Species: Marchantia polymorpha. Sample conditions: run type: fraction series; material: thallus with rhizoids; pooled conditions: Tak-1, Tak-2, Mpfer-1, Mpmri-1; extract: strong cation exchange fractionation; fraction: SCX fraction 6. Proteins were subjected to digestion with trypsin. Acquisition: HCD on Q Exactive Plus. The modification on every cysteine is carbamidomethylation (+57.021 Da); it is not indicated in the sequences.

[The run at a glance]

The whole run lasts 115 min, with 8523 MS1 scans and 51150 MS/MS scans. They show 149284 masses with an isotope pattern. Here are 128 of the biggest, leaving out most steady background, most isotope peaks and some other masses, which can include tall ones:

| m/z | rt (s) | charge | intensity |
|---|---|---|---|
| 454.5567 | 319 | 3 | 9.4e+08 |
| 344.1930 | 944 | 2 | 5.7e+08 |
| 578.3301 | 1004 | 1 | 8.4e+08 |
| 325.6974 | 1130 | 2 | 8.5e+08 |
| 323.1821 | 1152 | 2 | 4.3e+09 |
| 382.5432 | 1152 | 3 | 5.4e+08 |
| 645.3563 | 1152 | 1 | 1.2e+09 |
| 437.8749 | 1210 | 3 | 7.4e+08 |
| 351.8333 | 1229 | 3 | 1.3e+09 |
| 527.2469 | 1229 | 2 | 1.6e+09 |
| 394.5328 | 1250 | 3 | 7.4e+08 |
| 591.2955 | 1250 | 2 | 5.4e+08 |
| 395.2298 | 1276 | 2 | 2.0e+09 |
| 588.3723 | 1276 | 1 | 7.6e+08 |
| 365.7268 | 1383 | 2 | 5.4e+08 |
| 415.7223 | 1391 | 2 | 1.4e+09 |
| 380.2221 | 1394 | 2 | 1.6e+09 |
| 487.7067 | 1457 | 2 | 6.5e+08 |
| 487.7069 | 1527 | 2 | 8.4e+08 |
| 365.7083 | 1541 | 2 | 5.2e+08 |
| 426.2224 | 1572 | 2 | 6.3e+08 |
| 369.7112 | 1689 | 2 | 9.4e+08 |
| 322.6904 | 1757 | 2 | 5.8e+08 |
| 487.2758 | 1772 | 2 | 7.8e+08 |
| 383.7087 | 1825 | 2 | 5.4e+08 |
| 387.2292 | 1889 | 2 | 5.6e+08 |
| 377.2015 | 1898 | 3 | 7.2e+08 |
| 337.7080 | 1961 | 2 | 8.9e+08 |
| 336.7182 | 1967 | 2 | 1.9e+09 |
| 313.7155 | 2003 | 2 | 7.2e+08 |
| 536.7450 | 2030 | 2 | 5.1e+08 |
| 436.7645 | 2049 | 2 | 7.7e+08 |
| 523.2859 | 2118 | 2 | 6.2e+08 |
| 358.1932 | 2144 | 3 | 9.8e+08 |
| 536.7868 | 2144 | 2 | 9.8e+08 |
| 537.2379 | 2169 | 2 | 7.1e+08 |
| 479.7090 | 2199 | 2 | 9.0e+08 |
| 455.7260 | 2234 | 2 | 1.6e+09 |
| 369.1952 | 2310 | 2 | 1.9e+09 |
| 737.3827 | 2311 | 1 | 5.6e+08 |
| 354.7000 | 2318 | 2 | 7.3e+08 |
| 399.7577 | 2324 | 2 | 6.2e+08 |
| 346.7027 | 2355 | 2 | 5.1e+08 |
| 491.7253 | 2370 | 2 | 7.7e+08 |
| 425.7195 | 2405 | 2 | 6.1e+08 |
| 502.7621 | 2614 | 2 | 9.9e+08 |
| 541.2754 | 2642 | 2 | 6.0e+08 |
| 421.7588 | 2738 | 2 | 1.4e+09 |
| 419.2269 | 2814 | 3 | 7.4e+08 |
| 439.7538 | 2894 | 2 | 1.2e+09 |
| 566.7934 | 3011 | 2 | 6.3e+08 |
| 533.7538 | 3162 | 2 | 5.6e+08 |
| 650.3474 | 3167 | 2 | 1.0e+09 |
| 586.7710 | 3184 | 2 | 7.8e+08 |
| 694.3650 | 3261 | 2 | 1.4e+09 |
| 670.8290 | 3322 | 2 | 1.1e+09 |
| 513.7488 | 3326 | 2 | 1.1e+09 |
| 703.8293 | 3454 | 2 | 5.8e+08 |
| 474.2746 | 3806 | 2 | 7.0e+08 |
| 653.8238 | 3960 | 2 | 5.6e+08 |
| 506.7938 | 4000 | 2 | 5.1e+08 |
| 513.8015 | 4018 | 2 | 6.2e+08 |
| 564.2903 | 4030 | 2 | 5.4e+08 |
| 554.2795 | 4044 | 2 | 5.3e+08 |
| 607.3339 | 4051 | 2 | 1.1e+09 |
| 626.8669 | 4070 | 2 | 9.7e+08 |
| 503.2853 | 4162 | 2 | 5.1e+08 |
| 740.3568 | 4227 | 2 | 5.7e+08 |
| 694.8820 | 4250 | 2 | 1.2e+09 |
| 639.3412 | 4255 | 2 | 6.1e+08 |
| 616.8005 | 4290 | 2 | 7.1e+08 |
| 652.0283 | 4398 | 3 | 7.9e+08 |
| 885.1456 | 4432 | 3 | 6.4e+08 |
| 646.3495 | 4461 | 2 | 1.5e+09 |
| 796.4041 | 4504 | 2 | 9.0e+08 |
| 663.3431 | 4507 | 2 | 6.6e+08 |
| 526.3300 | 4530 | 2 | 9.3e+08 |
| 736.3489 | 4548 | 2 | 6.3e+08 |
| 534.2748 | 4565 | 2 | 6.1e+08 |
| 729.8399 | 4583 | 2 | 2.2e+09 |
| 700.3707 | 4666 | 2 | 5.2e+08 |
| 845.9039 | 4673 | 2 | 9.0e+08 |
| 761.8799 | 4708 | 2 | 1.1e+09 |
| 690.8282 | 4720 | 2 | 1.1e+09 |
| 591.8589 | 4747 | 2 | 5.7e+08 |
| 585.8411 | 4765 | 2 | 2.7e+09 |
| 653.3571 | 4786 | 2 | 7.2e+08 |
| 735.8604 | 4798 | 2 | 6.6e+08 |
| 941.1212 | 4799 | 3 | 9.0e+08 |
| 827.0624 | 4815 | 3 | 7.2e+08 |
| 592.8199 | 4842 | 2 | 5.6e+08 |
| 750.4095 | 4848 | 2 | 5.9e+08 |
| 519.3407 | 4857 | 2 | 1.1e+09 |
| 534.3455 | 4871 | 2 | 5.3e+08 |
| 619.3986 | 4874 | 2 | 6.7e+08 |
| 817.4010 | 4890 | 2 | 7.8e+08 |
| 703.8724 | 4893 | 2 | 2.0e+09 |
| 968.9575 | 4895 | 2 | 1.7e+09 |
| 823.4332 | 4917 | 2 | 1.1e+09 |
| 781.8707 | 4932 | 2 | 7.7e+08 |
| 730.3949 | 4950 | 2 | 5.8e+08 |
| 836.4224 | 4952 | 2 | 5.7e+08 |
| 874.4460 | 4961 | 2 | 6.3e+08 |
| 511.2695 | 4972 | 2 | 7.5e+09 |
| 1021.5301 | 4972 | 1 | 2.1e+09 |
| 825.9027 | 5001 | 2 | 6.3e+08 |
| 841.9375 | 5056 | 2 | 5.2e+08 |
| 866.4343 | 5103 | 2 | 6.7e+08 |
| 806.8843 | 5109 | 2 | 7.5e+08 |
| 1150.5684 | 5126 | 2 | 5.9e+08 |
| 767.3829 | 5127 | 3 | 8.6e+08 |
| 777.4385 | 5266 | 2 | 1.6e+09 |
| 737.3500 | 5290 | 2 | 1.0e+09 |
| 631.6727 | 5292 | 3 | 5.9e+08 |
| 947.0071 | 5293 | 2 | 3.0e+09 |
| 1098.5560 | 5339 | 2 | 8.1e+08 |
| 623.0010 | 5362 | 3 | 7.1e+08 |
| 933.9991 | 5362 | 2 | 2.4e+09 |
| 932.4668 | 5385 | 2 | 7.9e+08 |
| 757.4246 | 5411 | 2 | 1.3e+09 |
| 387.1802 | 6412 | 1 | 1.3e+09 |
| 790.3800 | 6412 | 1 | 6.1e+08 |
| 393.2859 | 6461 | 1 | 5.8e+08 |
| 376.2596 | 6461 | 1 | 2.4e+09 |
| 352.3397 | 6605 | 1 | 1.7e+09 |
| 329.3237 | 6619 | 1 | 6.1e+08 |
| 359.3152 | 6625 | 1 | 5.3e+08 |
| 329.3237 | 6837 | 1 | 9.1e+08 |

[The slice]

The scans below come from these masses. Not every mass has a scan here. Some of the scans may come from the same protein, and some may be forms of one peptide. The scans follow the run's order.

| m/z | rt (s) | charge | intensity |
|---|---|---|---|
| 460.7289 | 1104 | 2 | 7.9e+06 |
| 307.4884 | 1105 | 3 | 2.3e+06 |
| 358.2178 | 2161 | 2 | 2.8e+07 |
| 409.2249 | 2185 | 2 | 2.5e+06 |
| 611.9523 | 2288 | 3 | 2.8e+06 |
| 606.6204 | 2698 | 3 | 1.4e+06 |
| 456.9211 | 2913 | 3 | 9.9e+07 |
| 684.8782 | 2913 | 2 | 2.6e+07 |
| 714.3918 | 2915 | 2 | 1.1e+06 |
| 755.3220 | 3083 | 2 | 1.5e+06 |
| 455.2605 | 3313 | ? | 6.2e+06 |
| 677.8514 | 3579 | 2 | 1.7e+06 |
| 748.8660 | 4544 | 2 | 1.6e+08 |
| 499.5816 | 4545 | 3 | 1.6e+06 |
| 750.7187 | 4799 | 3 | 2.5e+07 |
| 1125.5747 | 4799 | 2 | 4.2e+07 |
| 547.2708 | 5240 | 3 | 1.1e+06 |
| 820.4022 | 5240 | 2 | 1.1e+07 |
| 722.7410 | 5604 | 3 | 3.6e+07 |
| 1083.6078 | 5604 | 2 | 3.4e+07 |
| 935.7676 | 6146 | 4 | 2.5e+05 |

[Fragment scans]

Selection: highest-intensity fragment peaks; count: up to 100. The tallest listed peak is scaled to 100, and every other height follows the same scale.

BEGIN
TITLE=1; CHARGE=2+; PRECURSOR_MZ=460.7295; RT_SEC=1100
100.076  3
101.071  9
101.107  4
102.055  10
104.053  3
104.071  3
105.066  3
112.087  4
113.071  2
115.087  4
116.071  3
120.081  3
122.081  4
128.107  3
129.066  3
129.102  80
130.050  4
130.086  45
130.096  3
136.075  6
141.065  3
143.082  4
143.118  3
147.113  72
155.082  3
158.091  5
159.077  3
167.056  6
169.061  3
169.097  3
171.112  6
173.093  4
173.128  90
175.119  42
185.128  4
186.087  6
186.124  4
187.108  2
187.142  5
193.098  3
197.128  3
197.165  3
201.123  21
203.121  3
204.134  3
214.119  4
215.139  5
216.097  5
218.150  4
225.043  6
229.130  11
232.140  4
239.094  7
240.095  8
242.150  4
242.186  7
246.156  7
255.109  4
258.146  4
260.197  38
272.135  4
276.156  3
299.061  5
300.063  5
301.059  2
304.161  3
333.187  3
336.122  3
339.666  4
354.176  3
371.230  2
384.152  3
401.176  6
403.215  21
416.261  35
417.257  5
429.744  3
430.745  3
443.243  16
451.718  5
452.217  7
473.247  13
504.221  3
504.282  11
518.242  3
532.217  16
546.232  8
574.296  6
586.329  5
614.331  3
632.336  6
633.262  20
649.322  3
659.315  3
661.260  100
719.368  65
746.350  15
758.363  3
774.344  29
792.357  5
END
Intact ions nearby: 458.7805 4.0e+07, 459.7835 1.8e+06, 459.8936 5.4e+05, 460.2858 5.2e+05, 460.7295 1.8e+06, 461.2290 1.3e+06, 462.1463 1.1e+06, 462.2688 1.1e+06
Annotation:
  147.113 y1
  260.197 y2
  649.322 y5
  403.215 y6(2+)
  272.135 b2
  401.176 b3
  532.217 b4
  661.260 b5
  774.344 b6
  129.102 y1-H2O
  130.086 y1-NH3
  242.186 y2-H2O
  371.230 y3-H2O
  255.109 b2-NH3
  384.152 b3-NH3
  504.221 a4
  633.262 a5
  746.350 a6
  451.718 p-H2O(2+)
  452.217 p-NH3(2+)
  546.232 internal REME
  101.107 imm(K)
  102.055 imm(E)
  104.053 imm(M)
  112.087 imm(R-NH3)
Top candidate: DREMELK (confidence 0.99)
Source protein: Clp R domain-containing protein (AXG93_2584s1030, A0A176VGI2)

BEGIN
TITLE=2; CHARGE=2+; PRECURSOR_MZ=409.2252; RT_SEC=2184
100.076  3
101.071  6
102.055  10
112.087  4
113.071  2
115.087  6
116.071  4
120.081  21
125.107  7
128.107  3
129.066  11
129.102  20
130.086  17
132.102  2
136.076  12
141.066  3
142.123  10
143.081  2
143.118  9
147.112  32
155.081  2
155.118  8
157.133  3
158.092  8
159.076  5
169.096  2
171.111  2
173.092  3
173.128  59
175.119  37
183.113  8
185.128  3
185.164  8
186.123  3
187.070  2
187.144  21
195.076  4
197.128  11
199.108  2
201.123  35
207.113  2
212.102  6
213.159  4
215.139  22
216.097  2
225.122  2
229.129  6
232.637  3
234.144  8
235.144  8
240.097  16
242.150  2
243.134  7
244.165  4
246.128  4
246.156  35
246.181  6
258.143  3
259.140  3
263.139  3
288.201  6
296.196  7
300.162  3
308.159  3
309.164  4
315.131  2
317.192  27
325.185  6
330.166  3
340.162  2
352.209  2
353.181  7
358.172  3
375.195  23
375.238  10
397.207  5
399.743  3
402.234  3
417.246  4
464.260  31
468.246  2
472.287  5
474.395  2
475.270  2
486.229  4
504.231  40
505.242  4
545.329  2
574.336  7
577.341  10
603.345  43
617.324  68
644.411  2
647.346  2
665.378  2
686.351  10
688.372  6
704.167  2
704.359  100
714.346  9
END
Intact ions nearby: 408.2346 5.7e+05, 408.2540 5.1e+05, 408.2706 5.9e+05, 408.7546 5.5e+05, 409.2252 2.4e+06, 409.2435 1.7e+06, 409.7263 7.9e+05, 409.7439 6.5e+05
Annotation:
  175.119 y1
  246.156 y2
  375.195 y3
  617.324 y5
  309.164 y5(2+)
  704.359 y6
  201.123 b2
  158.092 y1-NH3
  229.129 y2-NH3
  358.172 y3-NH3
  486.229 y4-H2O
  300.162 y5-H2O(2+)
  686.351 y6-H2O
  183.113 b2-H2O
  296.196 b3-H2O
  173.128 a2
  330.166 internal SLE
  102.055 imm(E)
  112.087 imm(R-NH3)
Top candidate: LSLEEAR (confidence 0.80)
Source protein: Clp R domain-containing protein (AXG93_2584s1030, A0A176VGI2), if the peptide is right

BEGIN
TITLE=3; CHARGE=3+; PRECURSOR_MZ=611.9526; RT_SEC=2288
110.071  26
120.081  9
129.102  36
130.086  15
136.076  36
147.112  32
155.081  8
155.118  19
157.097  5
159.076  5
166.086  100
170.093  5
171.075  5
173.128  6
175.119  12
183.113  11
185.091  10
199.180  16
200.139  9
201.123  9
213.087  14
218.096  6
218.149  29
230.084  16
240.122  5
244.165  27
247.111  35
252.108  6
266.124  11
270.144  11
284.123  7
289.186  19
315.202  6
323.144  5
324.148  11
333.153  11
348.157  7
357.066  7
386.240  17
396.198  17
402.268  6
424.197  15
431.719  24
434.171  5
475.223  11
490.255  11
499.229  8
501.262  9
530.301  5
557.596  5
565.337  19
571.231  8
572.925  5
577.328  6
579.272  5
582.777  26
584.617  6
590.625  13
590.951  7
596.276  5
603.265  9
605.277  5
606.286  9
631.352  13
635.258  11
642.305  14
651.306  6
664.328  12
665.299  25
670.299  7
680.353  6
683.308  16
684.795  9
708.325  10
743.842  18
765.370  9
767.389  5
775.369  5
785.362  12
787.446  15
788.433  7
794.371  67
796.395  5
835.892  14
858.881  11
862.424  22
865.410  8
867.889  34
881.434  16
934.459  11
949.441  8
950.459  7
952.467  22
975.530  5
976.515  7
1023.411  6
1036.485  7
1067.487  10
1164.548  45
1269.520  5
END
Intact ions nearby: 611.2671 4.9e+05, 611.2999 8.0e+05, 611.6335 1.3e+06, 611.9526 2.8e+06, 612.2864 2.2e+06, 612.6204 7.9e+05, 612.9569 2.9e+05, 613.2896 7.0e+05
Annotation:
  147.112 y1
  218.149 y2
  289.186 y3
  402.268 y4
  565.337 y5
  680.353 y6
  767.389 y7
  881.434 y9
  952.467 y10
  1067.487 y11
  1164.548 y12
  582.777 y12(2+)
  651.306 y13(2+)
  708.325 y14(2+)
  743.842 y15(2+)
  794.371 y16(2+)
  867.889 y17(2+)
  247.111 b2
  348.157 b3
  670.299 b6
  1269.520 b13
  635.258 b13(2+)
  129.102 y1-H2O
  130.086 y1-NH3
  200.139 y2-H2O
  201.123 y2-NH3
  934.459 y10-H2O
  642.305 y13-H2O(2+)
  785.362 y16-H2O(2+)
  835.892 y17-CH4SO(2+)
  858.881 y17-H2O(2+)
  183.113 b2-CH4SO
  185.091 internal PD-CO
  213.087 internal PD
  252.108 internal NH
  284.123 internal PDA
  323.144 internal ANH
  434.171 internal M[Oxidation]TAN
  110.071 imm(H)
  136.076 imm(Y)
Top candidate: VM[Oxidation]TANHPDAGGSDYLAAK (confidence 0.99)
Source protein: J domain-containing protein (AXG93_3902s1090, A0A176WDP8)
Apparently also in the isolation window: HQTAGTSLSSPTYNAAPK, 3+, precursor 610.97. Ions: y2 244.165, b2 266.124, y3 315.202, y4 386.240, b6 596.276, b7 683.308, b8 796.395

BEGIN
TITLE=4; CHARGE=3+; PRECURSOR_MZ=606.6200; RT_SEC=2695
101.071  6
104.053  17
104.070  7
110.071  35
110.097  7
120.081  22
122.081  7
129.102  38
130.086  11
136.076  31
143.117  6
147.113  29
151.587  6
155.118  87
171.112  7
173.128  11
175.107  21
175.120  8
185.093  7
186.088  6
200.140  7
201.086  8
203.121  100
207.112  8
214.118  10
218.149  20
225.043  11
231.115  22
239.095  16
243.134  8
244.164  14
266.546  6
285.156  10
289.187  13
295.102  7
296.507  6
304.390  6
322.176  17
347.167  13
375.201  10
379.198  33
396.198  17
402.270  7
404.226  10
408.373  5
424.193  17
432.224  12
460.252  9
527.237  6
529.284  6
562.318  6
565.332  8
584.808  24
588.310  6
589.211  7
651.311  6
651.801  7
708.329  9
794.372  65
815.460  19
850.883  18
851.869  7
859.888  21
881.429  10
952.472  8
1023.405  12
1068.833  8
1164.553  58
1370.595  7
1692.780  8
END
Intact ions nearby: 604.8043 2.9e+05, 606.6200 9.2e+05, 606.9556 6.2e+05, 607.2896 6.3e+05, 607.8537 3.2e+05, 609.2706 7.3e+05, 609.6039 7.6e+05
Relative to scan 3, this peptide measures about 16.00 Da lighter. Recurring here: that scan's y4, y5, y9, y10, y12, y13(2+), y14(2+) and y16(2+). Shifted by that mass, divided by the ion's charge: that scan's b2 to 231.115, y17(2+) to 859.888.
Annotation:
  147.113 y1
  218.149 y2
  289.187 y3
  402.270 y4
  565.332 y5
  881.429 y9
  952.472 y10
  1164.553 y12
  651.311 y13(2+)
  708.329 y14(2+)
  794.372 y16(2+)
  859.888 y17(2+)
  231.115 b2
  129.102 y1-H2O
  130.086 y1-NH3
  200.140 y2-H2O
  850.883 y17-H2O(2+)
  203.121 a2
  186.088 internal AN
  424.193 internal TANH
  104.053 imm(M)
  110.071 imm(H)
  136.076 imm(Y)
Top candidate: VMTANHPDAGGSDYLAAK (confidence 0.99)
Source protein: J domain-containing protein (AXG93_3902s1090, A0A176WDP8)

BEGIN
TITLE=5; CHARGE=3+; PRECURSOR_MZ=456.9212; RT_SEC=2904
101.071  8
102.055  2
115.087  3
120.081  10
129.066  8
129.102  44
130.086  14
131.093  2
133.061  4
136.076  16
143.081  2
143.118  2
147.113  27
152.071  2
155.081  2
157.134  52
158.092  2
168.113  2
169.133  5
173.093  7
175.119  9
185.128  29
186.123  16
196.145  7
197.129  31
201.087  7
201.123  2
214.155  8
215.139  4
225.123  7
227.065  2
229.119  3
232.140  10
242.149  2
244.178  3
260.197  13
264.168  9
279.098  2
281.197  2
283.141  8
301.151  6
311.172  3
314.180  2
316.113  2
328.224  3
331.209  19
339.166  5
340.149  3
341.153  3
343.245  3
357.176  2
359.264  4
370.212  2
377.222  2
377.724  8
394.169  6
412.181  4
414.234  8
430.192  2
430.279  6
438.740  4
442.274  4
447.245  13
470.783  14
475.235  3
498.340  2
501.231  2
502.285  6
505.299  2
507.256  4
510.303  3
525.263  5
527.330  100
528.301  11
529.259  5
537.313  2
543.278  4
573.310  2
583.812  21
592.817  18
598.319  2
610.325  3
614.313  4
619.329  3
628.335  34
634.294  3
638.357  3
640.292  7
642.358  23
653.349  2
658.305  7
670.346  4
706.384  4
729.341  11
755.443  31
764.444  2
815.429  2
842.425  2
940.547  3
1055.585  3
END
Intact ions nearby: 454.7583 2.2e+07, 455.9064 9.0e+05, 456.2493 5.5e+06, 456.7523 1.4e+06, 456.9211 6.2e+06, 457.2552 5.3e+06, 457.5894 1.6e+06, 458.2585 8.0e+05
Annotation:
  175.119 y1
  232.140 y2
  331.209 y3
  430.279 y4
  527.330 y5
  264.168 y5(2+)
  642.358 y6
  755.443 y7
  442.274 y8(2+)
  470.783 y9(2+)
  1055.585 y10
  528.301 y10(2+)
  592.817 y11(2+)
  628.335 y12(2+)
  185.128 b2
  614.313 b6
  842.425 b8
  158.092 y1-NH3
  314.180 y3-NH3
  510.303 y5-NH3
  583.812 y11-H2O(2+)
  619.329 y12-H2O(2+)
  157.134 a2
  169.133 internal PV-CO
  173.093 internal AE-CO
  186.123 internal GK
  197.129 internal PV
  201.087 internal AE
  201.123 internal LD-CO
  229.119 internal LD
  301.151 internal DGK
  316.113 internal AED
  414.234 internal DGKL
  430.192 internal EDGK
  102.055 imm(E)
Top candidate: LAEDGKLDPVVGR (confidence 0.99)
Source protein: Clp R domain-containing protein (AXG93_2584s1030, A0A176VGI2)

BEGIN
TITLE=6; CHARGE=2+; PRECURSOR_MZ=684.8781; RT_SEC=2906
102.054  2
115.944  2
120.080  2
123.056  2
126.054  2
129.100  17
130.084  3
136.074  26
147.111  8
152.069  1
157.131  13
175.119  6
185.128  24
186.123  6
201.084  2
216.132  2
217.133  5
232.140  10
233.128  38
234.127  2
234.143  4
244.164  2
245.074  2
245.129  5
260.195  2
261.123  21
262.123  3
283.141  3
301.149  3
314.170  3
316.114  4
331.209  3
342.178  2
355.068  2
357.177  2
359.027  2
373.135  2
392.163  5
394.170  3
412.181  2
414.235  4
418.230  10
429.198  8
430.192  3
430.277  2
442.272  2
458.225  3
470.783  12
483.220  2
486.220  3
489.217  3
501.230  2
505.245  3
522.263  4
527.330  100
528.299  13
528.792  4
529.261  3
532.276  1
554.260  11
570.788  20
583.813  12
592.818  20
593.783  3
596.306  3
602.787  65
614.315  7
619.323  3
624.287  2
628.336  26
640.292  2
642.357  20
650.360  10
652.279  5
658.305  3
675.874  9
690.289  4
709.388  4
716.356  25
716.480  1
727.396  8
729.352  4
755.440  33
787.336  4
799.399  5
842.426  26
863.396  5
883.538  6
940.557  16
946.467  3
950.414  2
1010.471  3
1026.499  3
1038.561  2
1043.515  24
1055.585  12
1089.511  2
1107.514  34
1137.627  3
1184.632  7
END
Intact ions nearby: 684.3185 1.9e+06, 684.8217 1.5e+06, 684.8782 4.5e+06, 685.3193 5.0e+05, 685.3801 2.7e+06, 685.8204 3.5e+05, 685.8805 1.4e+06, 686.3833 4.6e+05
The same neutral mass as scan 5, at another charge and at about the same time. The peaks in common include scan 5's y6, y7, y8(2+), y9(2+), y10, y10(2+), y11(2+) and y12(2+).
Annotation:
  175.119 y1
  232.140 y2
  331.209 y3
  430.277 y4
  527.330 y5
  642.357 y6
  755.440 y7
  883.538 y8
  442.272 y8(2+)
  940.557 y9
  470.783 y9(2+)
  1055.585 y10
  528.299 y10(2+)
  1184.632 y11
  592.818 y11(2+)
  628.336 y12(2+)
  185.128 b2
  314.170 b3
  429.198 b4
  486.220 b5
  614.315 b6
  727.396 b7
  842.426 b8
  583.813 y11-H2O(2+)
  596.306 b6-H2O
  709.388 b7-H2O
  157.131 a2
  458.225 a5
  675.874 p-H2O(2+)
  186.123 internal GK
  301.149 internal DGK
  316.114 internal AED
  373.135 internal AEDG
  414.235 internal DGKL
  430.192 internal EDGK
  102.054 imm(E)
Top candidate: LAEDGKLDPVVGR (confidence 0.99)
Source protein: Clp R domain-containing protein (AXG93_2584s1030, A0A176VGI2)
Apparently also in the isolation window: YPPFM[Oxidation]PSNPSSK, 2+, precursor 684.32. Ions: y2 234.143, b2 261.123, y4 418.230, b4 505.245, y5 532.276, b5 652.279, y7 716.356, y8 863.396, b8 950.414, y10 1107.514

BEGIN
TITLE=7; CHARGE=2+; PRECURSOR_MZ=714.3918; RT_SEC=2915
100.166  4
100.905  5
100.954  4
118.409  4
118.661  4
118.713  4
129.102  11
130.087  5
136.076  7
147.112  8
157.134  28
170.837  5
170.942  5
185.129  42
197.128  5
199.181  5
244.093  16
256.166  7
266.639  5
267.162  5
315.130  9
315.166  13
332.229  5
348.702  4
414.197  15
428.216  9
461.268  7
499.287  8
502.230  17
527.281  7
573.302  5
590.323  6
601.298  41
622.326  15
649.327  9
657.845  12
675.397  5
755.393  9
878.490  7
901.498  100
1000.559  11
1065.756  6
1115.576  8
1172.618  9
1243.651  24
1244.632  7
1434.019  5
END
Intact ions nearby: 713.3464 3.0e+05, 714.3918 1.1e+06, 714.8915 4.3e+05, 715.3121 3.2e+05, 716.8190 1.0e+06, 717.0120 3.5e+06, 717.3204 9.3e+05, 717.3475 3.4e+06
Annotation:
  147.112 y1
  332.229 y3
  461.268 y4
  675.397 y6
  901.498 y8
  1000.559 y9
  1115.576 y10
  1172.618 y11
  1243.651 y12
  622.326 y12(2+)
  657.845 y13(2+)
  185.129 b2
  256.166 b3
  428.216 b5
  527.281 b6
  129.102 y1-H2O
  130.087 y1-NH3
  649.327 y13-NH3(2+)
  157.134 a2
  499.287 a6
  197.128 internal VP
  244.093 internal AGD
  315.130 internal AAGD
  315.166 internal EGK
Top candidate: IAAGDVPETIEGKK (confidence 0.99)
Source protein: Clp R domain-containing protein (AXG93_2584s1030, A0A176VGI2)

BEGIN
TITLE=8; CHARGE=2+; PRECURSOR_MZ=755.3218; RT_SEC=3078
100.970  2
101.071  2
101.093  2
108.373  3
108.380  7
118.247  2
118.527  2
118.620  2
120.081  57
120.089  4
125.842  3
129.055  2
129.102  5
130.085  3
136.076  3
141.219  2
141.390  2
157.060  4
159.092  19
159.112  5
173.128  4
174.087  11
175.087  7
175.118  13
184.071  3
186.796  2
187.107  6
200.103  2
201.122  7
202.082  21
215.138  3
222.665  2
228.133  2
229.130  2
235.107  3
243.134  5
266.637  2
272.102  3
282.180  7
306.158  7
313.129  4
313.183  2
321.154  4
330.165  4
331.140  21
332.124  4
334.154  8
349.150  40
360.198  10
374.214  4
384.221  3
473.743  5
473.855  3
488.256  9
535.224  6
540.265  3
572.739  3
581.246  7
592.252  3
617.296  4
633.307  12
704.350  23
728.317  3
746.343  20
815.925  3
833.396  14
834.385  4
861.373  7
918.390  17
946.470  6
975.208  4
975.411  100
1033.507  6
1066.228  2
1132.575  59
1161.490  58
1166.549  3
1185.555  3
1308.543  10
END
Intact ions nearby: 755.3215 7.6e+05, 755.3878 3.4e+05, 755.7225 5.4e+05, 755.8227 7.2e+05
Annotation:
  175.118 y1
  360.198 y3
  488.256 y4
  617.296 y5
  746.343 y6
  861.373 y7
  918.390 y8
  975.411 y9
  1161.490 y10
  581.246 y10(2+)
  202.082 b2
  349.150 b3
  535.224 b4
  592.252 b5
  572.739 y10-NH3(2+)
  184.071 b2-H2O
  331.140 b3-H2O
  332.124 b3-NH3
  174.087 a2
  321.154 a3
  235.107 internal SF
  306.158 internal FW-CO
  334.154 internal FW
  101.071 imm(Q)
  120.081 imm(F)
  159.092 imm(W)
Top candidate: NSFWGGDEEQGQR (confidence 0.99)
Source protein: Major facilitator superfamily (MFS) profile domain-containing protein (AXG93_4542s1250, A0A176W0K9)

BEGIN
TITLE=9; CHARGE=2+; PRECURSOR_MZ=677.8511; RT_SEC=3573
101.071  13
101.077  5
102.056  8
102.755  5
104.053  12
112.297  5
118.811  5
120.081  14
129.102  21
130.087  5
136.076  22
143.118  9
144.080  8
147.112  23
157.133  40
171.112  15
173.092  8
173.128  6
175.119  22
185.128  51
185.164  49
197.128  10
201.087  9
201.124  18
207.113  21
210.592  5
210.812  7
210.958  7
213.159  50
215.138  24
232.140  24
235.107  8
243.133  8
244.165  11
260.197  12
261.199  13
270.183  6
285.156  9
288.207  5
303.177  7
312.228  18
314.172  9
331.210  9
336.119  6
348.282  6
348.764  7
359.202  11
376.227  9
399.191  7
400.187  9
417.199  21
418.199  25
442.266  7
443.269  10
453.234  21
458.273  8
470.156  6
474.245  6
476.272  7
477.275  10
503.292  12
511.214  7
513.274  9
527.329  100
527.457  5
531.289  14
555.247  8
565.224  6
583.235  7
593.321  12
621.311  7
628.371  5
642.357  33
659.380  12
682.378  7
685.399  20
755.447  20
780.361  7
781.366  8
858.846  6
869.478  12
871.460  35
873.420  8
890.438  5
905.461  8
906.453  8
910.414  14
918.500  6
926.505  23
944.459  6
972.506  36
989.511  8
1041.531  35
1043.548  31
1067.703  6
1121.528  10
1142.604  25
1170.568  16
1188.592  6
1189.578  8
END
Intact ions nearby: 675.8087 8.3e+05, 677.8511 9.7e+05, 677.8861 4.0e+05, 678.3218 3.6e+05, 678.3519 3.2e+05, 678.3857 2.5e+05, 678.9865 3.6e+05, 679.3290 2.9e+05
Annotation:
  175.119 y1
  232.140 y2
  331.210 y3
  527.329 y5
  642.357 y6
  755.447 y7
  869.478 y8
  926.505 y9
  1041.531 y10
  1170.568 y11
  621.311 y12(2+)
  185.128 b2
  314.172 b3
  583.235 b6-NH3
  157.133 a2
  285.156 internal GNL
  102.056 imm(E)
Top candidate: LAEDGNLDPVVGR (confidence 0.99)
Source protein: a variant or close relative of Clp R domain-containing protein (AXG93_2584s1030, A0A176VGI2)
Apparently also in the isolation window: LVVATGEGAVVSPR, 2+, precursor 677.89. Ions: b2 213.159, b3 312.228, y3 359.202, y4 458.273, y7 685.399, y9 871.460, y10 972.506, y11 1043.548

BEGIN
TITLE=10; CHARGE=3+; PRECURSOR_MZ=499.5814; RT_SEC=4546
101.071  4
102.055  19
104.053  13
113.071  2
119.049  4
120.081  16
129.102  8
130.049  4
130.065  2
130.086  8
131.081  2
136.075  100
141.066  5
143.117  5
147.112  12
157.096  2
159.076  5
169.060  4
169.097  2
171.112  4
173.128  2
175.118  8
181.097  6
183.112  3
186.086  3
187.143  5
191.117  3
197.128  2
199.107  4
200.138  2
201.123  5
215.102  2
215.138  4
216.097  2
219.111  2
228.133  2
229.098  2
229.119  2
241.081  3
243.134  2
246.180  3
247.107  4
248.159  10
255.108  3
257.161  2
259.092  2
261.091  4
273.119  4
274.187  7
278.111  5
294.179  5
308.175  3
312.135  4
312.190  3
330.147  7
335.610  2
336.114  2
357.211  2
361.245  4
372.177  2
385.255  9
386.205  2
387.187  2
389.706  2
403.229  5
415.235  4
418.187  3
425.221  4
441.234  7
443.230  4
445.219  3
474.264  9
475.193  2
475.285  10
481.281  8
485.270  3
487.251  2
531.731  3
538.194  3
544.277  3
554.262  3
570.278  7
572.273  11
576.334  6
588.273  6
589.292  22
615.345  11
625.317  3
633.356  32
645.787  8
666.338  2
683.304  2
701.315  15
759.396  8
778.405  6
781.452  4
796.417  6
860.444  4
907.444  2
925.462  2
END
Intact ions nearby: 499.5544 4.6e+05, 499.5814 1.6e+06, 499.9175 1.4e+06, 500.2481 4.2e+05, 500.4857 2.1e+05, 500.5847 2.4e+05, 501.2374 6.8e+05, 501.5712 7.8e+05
Annotation:
  147.112 y1
  248.159 y2
  361.245 y3
  475.285 y4
  576.334 y5
  633.356 y6
  796.417 y7
  925.462 y8
  229.098 b2
  330.147 b3
  443.230 b4
  572.273 b5
  701.315 b6
  129.102 y1-H2O
  130.086 y1-NH3
  615.345 y6-H2O
  308.175 y6-H2O(2+)
  778.405 y7-H2O
  389.706 y7-H2O(2+)
  907.444 y8-H2O
  312.135 b3-H2O
  425.221 b4-H2O
  554.262 b5-H2O
  683.304 b6-H2O
  415.235 a4
  544.277 a5
  131.081 internal GT-CO
  141.066 internal GT-H2O
  159.076 internal GT
  171.112 internal PT-CO
  181.097 internal PT-H2O
  187.143 internal TL-CO
  197.128 internal TL-H2O
  199.107 internal PT
  200.138 internal NL-CO
  215.138 internal TL
  216.097 internal TN
  228.133 internal NL
  241.081 internal EE-H2O
  243.134 internal LE
  255.108 internal GTN-H2O
  259.092 internal EE
  273.119 internal GTN
  294.179 internal PTL-H2O
  312.190 internal PTL
  372.177 internal LEE
  386.205 internal GTNL
  441.234 internal PTLE
  570.278 internal PTLEE
  102.055 imm(E)
  104.053 imm(M)
  136.075 imm(Y)
Top candidate: MPTLEEYGTNLTK (confidence 0.99)
Source protein: Clp R domain-containing protein (AXG93_2584s1030, A0A176VGI2)

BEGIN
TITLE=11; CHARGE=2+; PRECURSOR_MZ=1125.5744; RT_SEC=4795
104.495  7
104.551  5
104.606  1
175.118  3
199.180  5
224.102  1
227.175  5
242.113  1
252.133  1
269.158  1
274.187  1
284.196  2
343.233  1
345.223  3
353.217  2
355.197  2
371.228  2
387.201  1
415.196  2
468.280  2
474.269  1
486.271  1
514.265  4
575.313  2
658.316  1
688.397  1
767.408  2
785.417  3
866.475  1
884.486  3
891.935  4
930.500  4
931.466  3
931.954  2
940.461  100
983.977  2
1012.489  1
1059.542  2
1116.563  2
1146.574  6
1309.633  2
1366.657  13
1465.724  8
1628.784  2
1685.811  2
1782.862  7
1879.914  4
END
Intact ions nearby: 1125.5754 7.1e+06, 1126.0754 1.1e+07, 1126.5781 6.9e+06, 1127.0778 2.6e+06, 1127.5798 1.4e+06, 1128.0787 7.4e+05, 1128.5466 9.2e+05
Annotation:
  175.118 y1
  274.187 y2
  345.223 y3
  474.269 y4
  575.313 y5
  688.397 y6
  930.500 y9
  1059.542 y10
  1146.574 y11
  1309.633 y12
  1366.657 y13
  1465.724 y14
  1628.784 y15
  1685.811 y16
  1782.862 y17
  891.935 y17(2+)
  1879.914 y18
  940.461 y18(2+)
  983.977 y19(2+)
  1012.489 y20(2+)
  227.175 b2
  284.196 b3
  371.228 b4
  468.280 b5
  785.417 b8
  884.486 b9
  931.954 y18-NH3(2+)
  353.217 b4-H2O
  767.408 b8-H2O
  866.475 b9-H2O
  199.180 a2
  343.233 a4
  1116.563 p-H2O(2+)
  224.102 internal GSP-H2O
  242.113 internal GSP
  252.133 internal PPG
  355.197 internal IGSP
  415.196 internal PPGY
  514.265 internal PPGYV
Top candidate: LIGSPPGYVGYSEGGQLTEAVR (confidence 0.99)
Source protein: Clp R domain-containing protein (AXG93_2584s1030, A0A176VGI2)

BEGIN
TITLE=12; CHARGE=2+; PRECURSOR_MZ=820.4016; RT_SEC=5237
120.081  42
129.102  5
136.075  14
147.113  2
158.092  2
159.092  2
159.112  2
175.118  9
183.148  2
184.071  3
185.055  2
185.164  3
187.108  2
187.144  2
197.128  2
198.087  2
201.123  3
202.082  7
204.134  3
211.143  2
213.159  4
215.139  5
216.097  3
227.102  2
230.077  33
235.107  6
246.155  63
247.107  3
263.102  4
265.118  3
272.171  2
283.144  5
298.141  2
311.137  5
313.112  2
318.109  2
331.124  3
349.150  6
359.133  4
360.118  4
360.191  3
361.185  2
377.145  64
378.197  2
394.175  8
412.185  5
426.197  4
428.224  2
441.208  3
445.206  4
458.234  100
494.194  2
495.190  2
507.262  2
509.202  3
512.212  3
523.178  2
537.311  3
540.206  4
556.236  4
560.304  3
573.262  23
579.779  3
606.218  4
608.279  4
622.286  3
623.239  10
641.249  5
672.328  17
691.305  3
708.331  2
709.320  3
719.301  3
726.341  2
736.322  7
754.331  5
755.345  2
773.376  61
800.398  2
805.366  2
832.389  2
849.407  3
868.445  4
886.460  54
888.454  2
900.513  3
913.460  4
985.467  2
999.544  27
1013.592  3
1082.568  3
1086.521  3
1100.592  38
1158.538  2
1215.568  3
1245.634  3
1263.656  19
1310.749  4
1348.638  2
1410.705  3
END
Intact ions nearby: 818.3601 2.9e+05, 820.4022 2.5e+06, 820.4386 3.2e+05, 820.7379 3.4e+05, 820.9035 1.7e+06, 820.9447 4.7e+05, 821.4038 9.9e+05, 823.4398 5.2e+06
Annotation:
  175.118 y1
  246.155 y2
  361.185 y3
  458.234 y4
  573.262 y5
  672.328 y6
  773.376 y7
  886.460 y8
  999.544 y9
  1100.592 y10
  1263.656 y11
  230.077 b2
  377.145 b3
  540.206 b4
  641.249 b5
  754.331 b6
  158.092 y1-NH3
  441.208 y4-NH3
  556.236 y5-NH3
  868.445 y8-H2O
  1245.634 y11-H2O
  359.133 b3-H2O
  360.118 b3-NH3
  523.178 b4-NH3
  623.239 b5-H2O
  736.322 b6-H2O
  849.407 b7-H2O
  202.082 a2
  349.150 a3
  512.212 a4
  726.341 a6
  187.144 internal TL-CO
  197.128 internal TL-H2O
  201.123 internal TV
  215.139 internal TL
  235.107 internal DF-CO
  247.107 internal YT-H2O
  263.102 internal DF
  265.118 internal YT
  283.144 internal FY-CO
  311.137 internal FY
  394.175 internal FYT-H2O
  412.185 internal FYT
  120.081 imm(F)
  136.075 imm(Y)
Top candidate: NDFYTLLTVDPDAR (confidence 0.99)
Source protein: Uncharacterized protein (Mp_1g05700, A0AAF6ALW8)

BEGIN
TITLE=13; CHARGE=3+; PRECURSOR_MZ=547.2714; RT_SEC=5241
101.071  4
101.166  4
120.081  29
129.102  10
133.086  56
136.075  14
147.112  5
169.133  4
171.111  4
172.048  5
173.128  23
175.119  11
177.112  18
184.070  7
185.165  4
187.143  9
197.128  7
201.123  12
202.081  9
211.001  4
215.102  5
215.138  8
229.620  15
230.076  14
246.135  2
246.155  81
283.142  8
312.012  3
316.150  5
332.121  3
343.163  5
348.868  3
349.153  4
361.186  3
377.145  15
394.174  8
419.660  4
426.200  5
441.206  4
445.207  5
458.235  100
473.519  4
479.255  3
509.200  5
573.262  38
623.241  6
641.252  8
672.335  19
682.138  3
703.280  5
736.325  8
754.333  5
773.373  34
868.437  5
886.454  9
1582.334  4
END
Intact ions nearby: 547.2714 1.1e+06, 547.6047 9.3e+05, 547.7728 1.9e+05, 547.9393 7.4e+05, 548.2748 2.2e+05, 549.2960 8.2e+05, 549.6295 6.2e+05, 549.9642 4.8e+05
The same neutral mass as scan 12, in a different charge state and at about the same time. The peaks in common include that scan's y1, y2, y3, y4, y5, y6, y7 and y8.
Annotation:
  175.119 y1
  246.155 y2
  361.186 y3
  458.235 y4
  229.620 y4(2+)
  573.262 y5
  672.335 y6
  773.373 y7
  886.454 y8
  230.076 b2
  377.145 b3
  641.252 b5
  754.333 b6
  441.206 y4-NH3
  868.437 y8-H2O
  623.241 b5-H2O
  736.325 b6-H2O
  202.081 a2
  349.153 a3
  173.128 internal TV-CO
  187.143 internal TL-CO
  197.128 internal TL-H2O
  201.123 internal TV
  215.102 internal VD
  215.138 internal TL
  316.150 internal TVD
  120.081 imm(F)
  136.075 imm(Y)
Top candidate: NDFYTLLTVDPDAR (confidence 0.99)
Source protein: Uncharacterized protein (Mp_1g05700, A0AAF6ALW8)

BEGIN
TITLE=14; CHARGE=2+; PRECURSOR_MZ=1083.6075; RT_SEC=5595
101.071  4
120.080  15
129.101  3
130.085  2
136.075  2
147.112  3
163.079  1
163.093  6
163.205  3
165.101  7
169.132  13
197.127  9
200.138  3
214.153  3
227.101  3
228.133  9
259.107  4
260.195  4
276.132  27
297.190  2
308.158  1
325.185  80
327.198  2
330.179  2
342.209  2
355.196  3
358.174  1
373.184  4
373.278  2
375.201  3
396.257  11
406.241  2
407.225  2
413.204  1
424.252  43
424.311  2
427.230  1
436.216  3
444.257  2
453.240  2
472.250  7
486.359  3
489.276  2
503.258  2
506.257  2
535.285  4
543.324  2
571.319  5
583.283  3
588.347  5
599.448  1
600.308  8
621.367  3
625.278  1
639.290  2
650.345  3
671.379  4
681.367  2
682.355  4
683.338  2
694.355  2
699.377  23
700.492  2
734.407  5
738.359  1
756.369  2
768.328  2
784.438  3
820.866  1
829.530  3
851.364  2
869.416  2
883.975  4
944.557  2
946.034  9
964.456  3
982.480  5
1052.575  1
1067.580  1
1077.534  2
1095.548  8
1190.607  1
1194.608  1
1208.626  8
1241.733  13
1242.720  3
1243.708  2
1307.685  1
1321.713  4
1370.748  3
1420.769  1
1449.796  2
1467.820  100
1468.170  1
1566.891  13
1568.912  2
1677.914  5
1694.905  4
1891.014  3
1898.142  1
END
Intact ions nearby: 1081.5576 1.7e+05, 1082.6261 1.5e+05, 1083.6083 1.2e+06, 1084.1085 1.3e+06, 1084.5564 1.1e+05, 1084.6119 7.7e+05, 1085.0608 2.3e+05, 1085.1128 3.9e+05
Annotation:
  147.112 y1
  260.195 y2
  373.278 y3
  486.359 y4
  599.448 y5
  700.492 y6
  829.530 y7
  944.557 y8
  1241.733 y11
  621.367 y11(2+)
  1467.820 y13
  734.407 y13(2+)
  1566.891 y14
  946.034 y17(2+)
  276.132 b2
  373.184 b3
  472.250 b4
  600.308 b5
  699.377 b6
  129.101 y1-H2O
  130.085 y1-NH3
  1449.796 y13-H2O
  1677.914 y15-NH3
  259.107 b2-NH3
  583.283 b5-NH3
  681.367 b6-H2O
  682.355 b6-NH3
  444.257 a4
  671.379 a6
  169.132 internal PV-CO
  197.127 internal PV
  200.138 internal VQ-CO
  227.101 internal PE
  228.133 internal VQ
  325.185 internal QPV
  327.198 internal VQV
  424.252 internal PVQV
  453.240 internal QPVQ
  639.290 internal PEPTVD
  650.345 internal PVQVPE
  101.071 imm(Q)
  120.080 imm(F)
Top candidate: FQPVQVPEPTVDETILILK (confidence 0.99)
Source protein: Clp R domain-containing protein (AXG93_2584s1030, A0A176VGI2)

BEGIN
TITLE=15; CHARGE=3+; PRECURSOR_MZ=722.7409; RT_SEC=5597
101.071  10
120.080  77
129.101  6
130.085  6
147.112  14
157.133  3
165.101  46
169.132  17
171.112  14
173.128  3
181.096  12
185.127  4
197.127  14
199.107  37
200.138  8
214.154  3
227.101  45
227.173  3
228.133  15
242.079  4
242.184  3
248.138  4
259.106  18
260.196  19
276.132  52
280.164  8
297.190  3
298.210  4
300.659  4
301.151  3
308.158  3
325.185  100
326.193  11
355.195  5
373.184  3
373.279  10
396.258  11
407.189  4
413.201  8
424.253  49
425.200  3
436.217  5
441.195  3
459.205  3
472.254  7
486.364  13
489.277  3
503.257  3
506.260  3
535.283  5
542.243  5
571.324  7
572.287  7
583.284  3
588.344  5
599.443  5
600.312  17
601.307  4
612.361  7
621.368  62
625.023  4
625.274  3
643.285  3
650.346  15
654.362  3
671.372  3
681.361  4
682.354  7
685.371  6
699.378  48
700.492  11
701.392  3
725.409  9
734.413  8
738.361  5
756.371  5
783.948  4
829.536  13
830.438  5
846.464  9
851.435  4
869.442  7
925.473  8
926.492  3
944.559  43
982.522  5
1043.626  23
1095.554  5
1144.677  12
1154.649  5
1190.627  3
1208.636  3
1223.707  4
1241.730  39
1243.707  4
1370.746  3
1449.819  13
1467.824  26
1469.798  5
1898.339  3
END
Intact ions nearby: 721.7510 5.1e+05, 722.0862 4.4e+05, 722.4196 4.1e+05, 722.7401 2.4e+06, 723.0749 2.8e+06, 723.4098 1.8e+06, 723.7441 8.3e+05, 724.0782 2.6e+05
The same neutral mass as scan 14, at another charge and at about the same time. Shared peaks include that scan's y5, y6, y7, y8, y11, y11(2+), y13 and y13(2+).
Annotation:
  147.112 y1
  260.196 y2
  373.279 y3
  486.364 y4
  599.443 y5
  700.492 y6
  829.536 y7
  944.559 y8
  1043.626 y9
  1144.677 y10
  1241.730 y11
  621.368 y11(2+)
  1467.824 y13
  734.413 y13(2+)
  783.948 y14(2+)
  276.132 b2
  373.184 b3
  472.254 b4
  600.312 b5
  699.378 b6
  925.473 b8
  129.101 y1-H2O
  130.085 y1-NH3
  242.184 y2-H2O
  612.361 y11-H2O(2+)
  1449.819 y13-H2O
  725.409 y13-H2O(2+)
  259.106 b2-NH3
  583.284 b5-NH3
  682.354 b6-NH3
  248.138 a2
  169.132 internal PV-CO
  171.112 internal PT-CO
  181.096 internal PT-H2O
  197.127 internal PV
  199.107 internal PT
  200.138 internal VQ-CO
  227.101 internal PE
  227.173 internal IL
  228.133 internal VQ
  325.185 internal QPV
  413.201 internal PTVD
  424.253 internal PVQV
  425.200 internal PEPT
  459.205 internal DETI
  542.243 internal PTVDE
  650.346 internal PVQVPE
  101.071 imm(Q)
  120.080 imm(F)
Top candidate: FQPVQVPEPTVDETILILK (confidence 0.99)
Source protein: Clp R domain-containing protein (AXG93_2584s1030, A0A176VGI2)

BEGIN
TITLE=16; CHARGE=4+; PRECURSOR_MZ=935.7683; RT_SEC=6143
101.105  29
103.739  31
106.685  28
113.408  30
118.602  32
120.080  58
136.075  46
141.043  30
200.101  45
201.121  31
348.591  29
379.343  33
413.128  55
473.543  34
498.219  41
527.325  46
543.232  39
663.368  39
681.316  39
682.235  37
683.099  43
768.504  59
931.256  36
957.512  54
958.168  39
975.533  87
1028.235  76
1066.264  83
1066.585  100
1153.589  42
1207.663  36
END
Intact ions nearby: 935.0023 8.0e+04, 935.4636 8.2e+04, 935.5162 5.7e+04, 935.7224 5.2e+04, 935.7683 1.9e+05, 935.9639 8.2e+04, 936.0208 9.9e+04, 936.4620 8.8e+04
Annotation:
  527.325 y5
  768.504 y7
  975.533 y21(2+)
  1207.663 y25(2+)
  957.512 y29(3+)
  1028.235 y31(3+)
  200.101 b2
  543.232 b5
  413.128 b4-NH3
  101.105 imm(K)
Top candidate: QADDIILVIDEVHTLIGAGAAEGAIDAANILKPALAR picked at isotope +2 (confidence 0.60)
Source protein: Clp R domain-containing protein (AXG93_2584s1030, A0A176VGI2), if the peptide is right

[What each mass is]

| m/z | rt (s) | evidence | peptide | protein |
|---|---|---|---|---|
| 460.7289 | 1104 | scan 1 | DREMELK | Clp R domain-containing protein (A0A176VGI2) |
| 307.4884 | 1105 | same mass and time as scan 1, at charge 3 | DREMELK | Clp R domain-containing protein (A0A176VGI2) |
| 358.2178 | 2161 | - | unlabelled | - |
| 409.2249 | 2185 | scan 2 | LSLEEAR (uncertain) | Clp R domain-containing protein (A0A176VGI2), if the peptide is right |
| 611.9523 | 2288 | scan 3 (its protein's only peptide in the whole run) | VM[Oxidation]TANHPDAGGSDYLAAK | J domain-containing protein (A0A176WDP8) (rests on one peptide) |
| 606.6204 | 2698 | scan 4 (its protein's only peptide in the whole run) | VMTANHPDAGGSDYLAAK | J domain-containing protein (A0A176WDP8) (rests on one peptide) |
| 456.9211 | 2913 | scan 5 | LAEDGKLDPVVGR | Clp R domain-containing protein (A0A176VGI2) |
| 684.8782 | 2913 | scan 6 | LAEDGKLDPVVGR | Clp R domain-containing protein (A0A176VGI2) |
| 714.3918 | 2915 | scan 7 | IAAGDVPETIEGKK | Clp R domain-containing protein (A0A176VGI2) |
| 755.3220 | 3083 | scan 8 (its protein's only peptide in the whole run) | NSFWGGDEEQGQR | Major facilitator superfamily (MFS) profile domain-containing protein (A0A176W0K9) (rests on one peptide) |
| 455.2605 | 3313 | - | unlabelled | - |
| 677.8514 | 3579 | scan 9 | LAEDGNLDPVVGR | a variant or close relative of Clp R domain-containing protein (A0A176VGI2) |
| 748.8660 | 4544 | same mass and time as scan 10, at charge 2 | MPTLEEYGTNLTK | Clp R domain-containing protein (A0A176VGI2) |
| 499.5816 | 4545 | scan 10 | MPTLEEYGTNLTK | Clp R domain-containing protein (A0A176VGI2) |
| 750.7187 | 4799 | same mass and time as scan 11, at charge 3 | LIGSPPGYVGYSEGGQLTEAVR | Clp R domain-containing protein (A0A176VGI2) |
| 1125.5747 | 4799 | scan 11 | LIGSPPGYVGYSEGGQLTEAVR | Clp R domain-containing protein (A0A176VGI2) |
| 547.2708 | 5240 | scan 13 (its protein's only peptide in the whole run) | NDFYTLLTVDPDAR | Uncharacterized protein (A0AAF6ALW8) (rests on one peptide) |
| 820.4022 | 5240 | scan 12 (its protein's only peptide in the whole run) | NDFYTLLTVDPDAR | Uncharacterized protein (A0AAF6ALW8) (rests on one peptide) |
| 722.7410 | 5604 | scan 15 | FQPVQVPEPTVDETILILK | Clp R domain-containing protein (A0A176VGI2) |
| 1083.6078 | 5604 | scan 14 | FQPVQVPEPTVDETILILK | Clp R domain-containing protein (A0A176VGI2) |
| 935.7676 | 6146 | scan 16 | QADDIILVIDEVHTLIGAGAAEGAIDAANILKPALAR picked at isotope +2 (uncertain) | Clp R domain-containing protein (A0A176VGI2), if the peptide is right |

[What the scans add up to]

- Scans 1, 5, 6, 7, 9, 10, 11, 14 and 15: 7 peptides of Clp R domain-containing protein (AXG93_2584s1030, A0A176VGI2) or of its close relatives. Scans 2 and 16 may belong here too.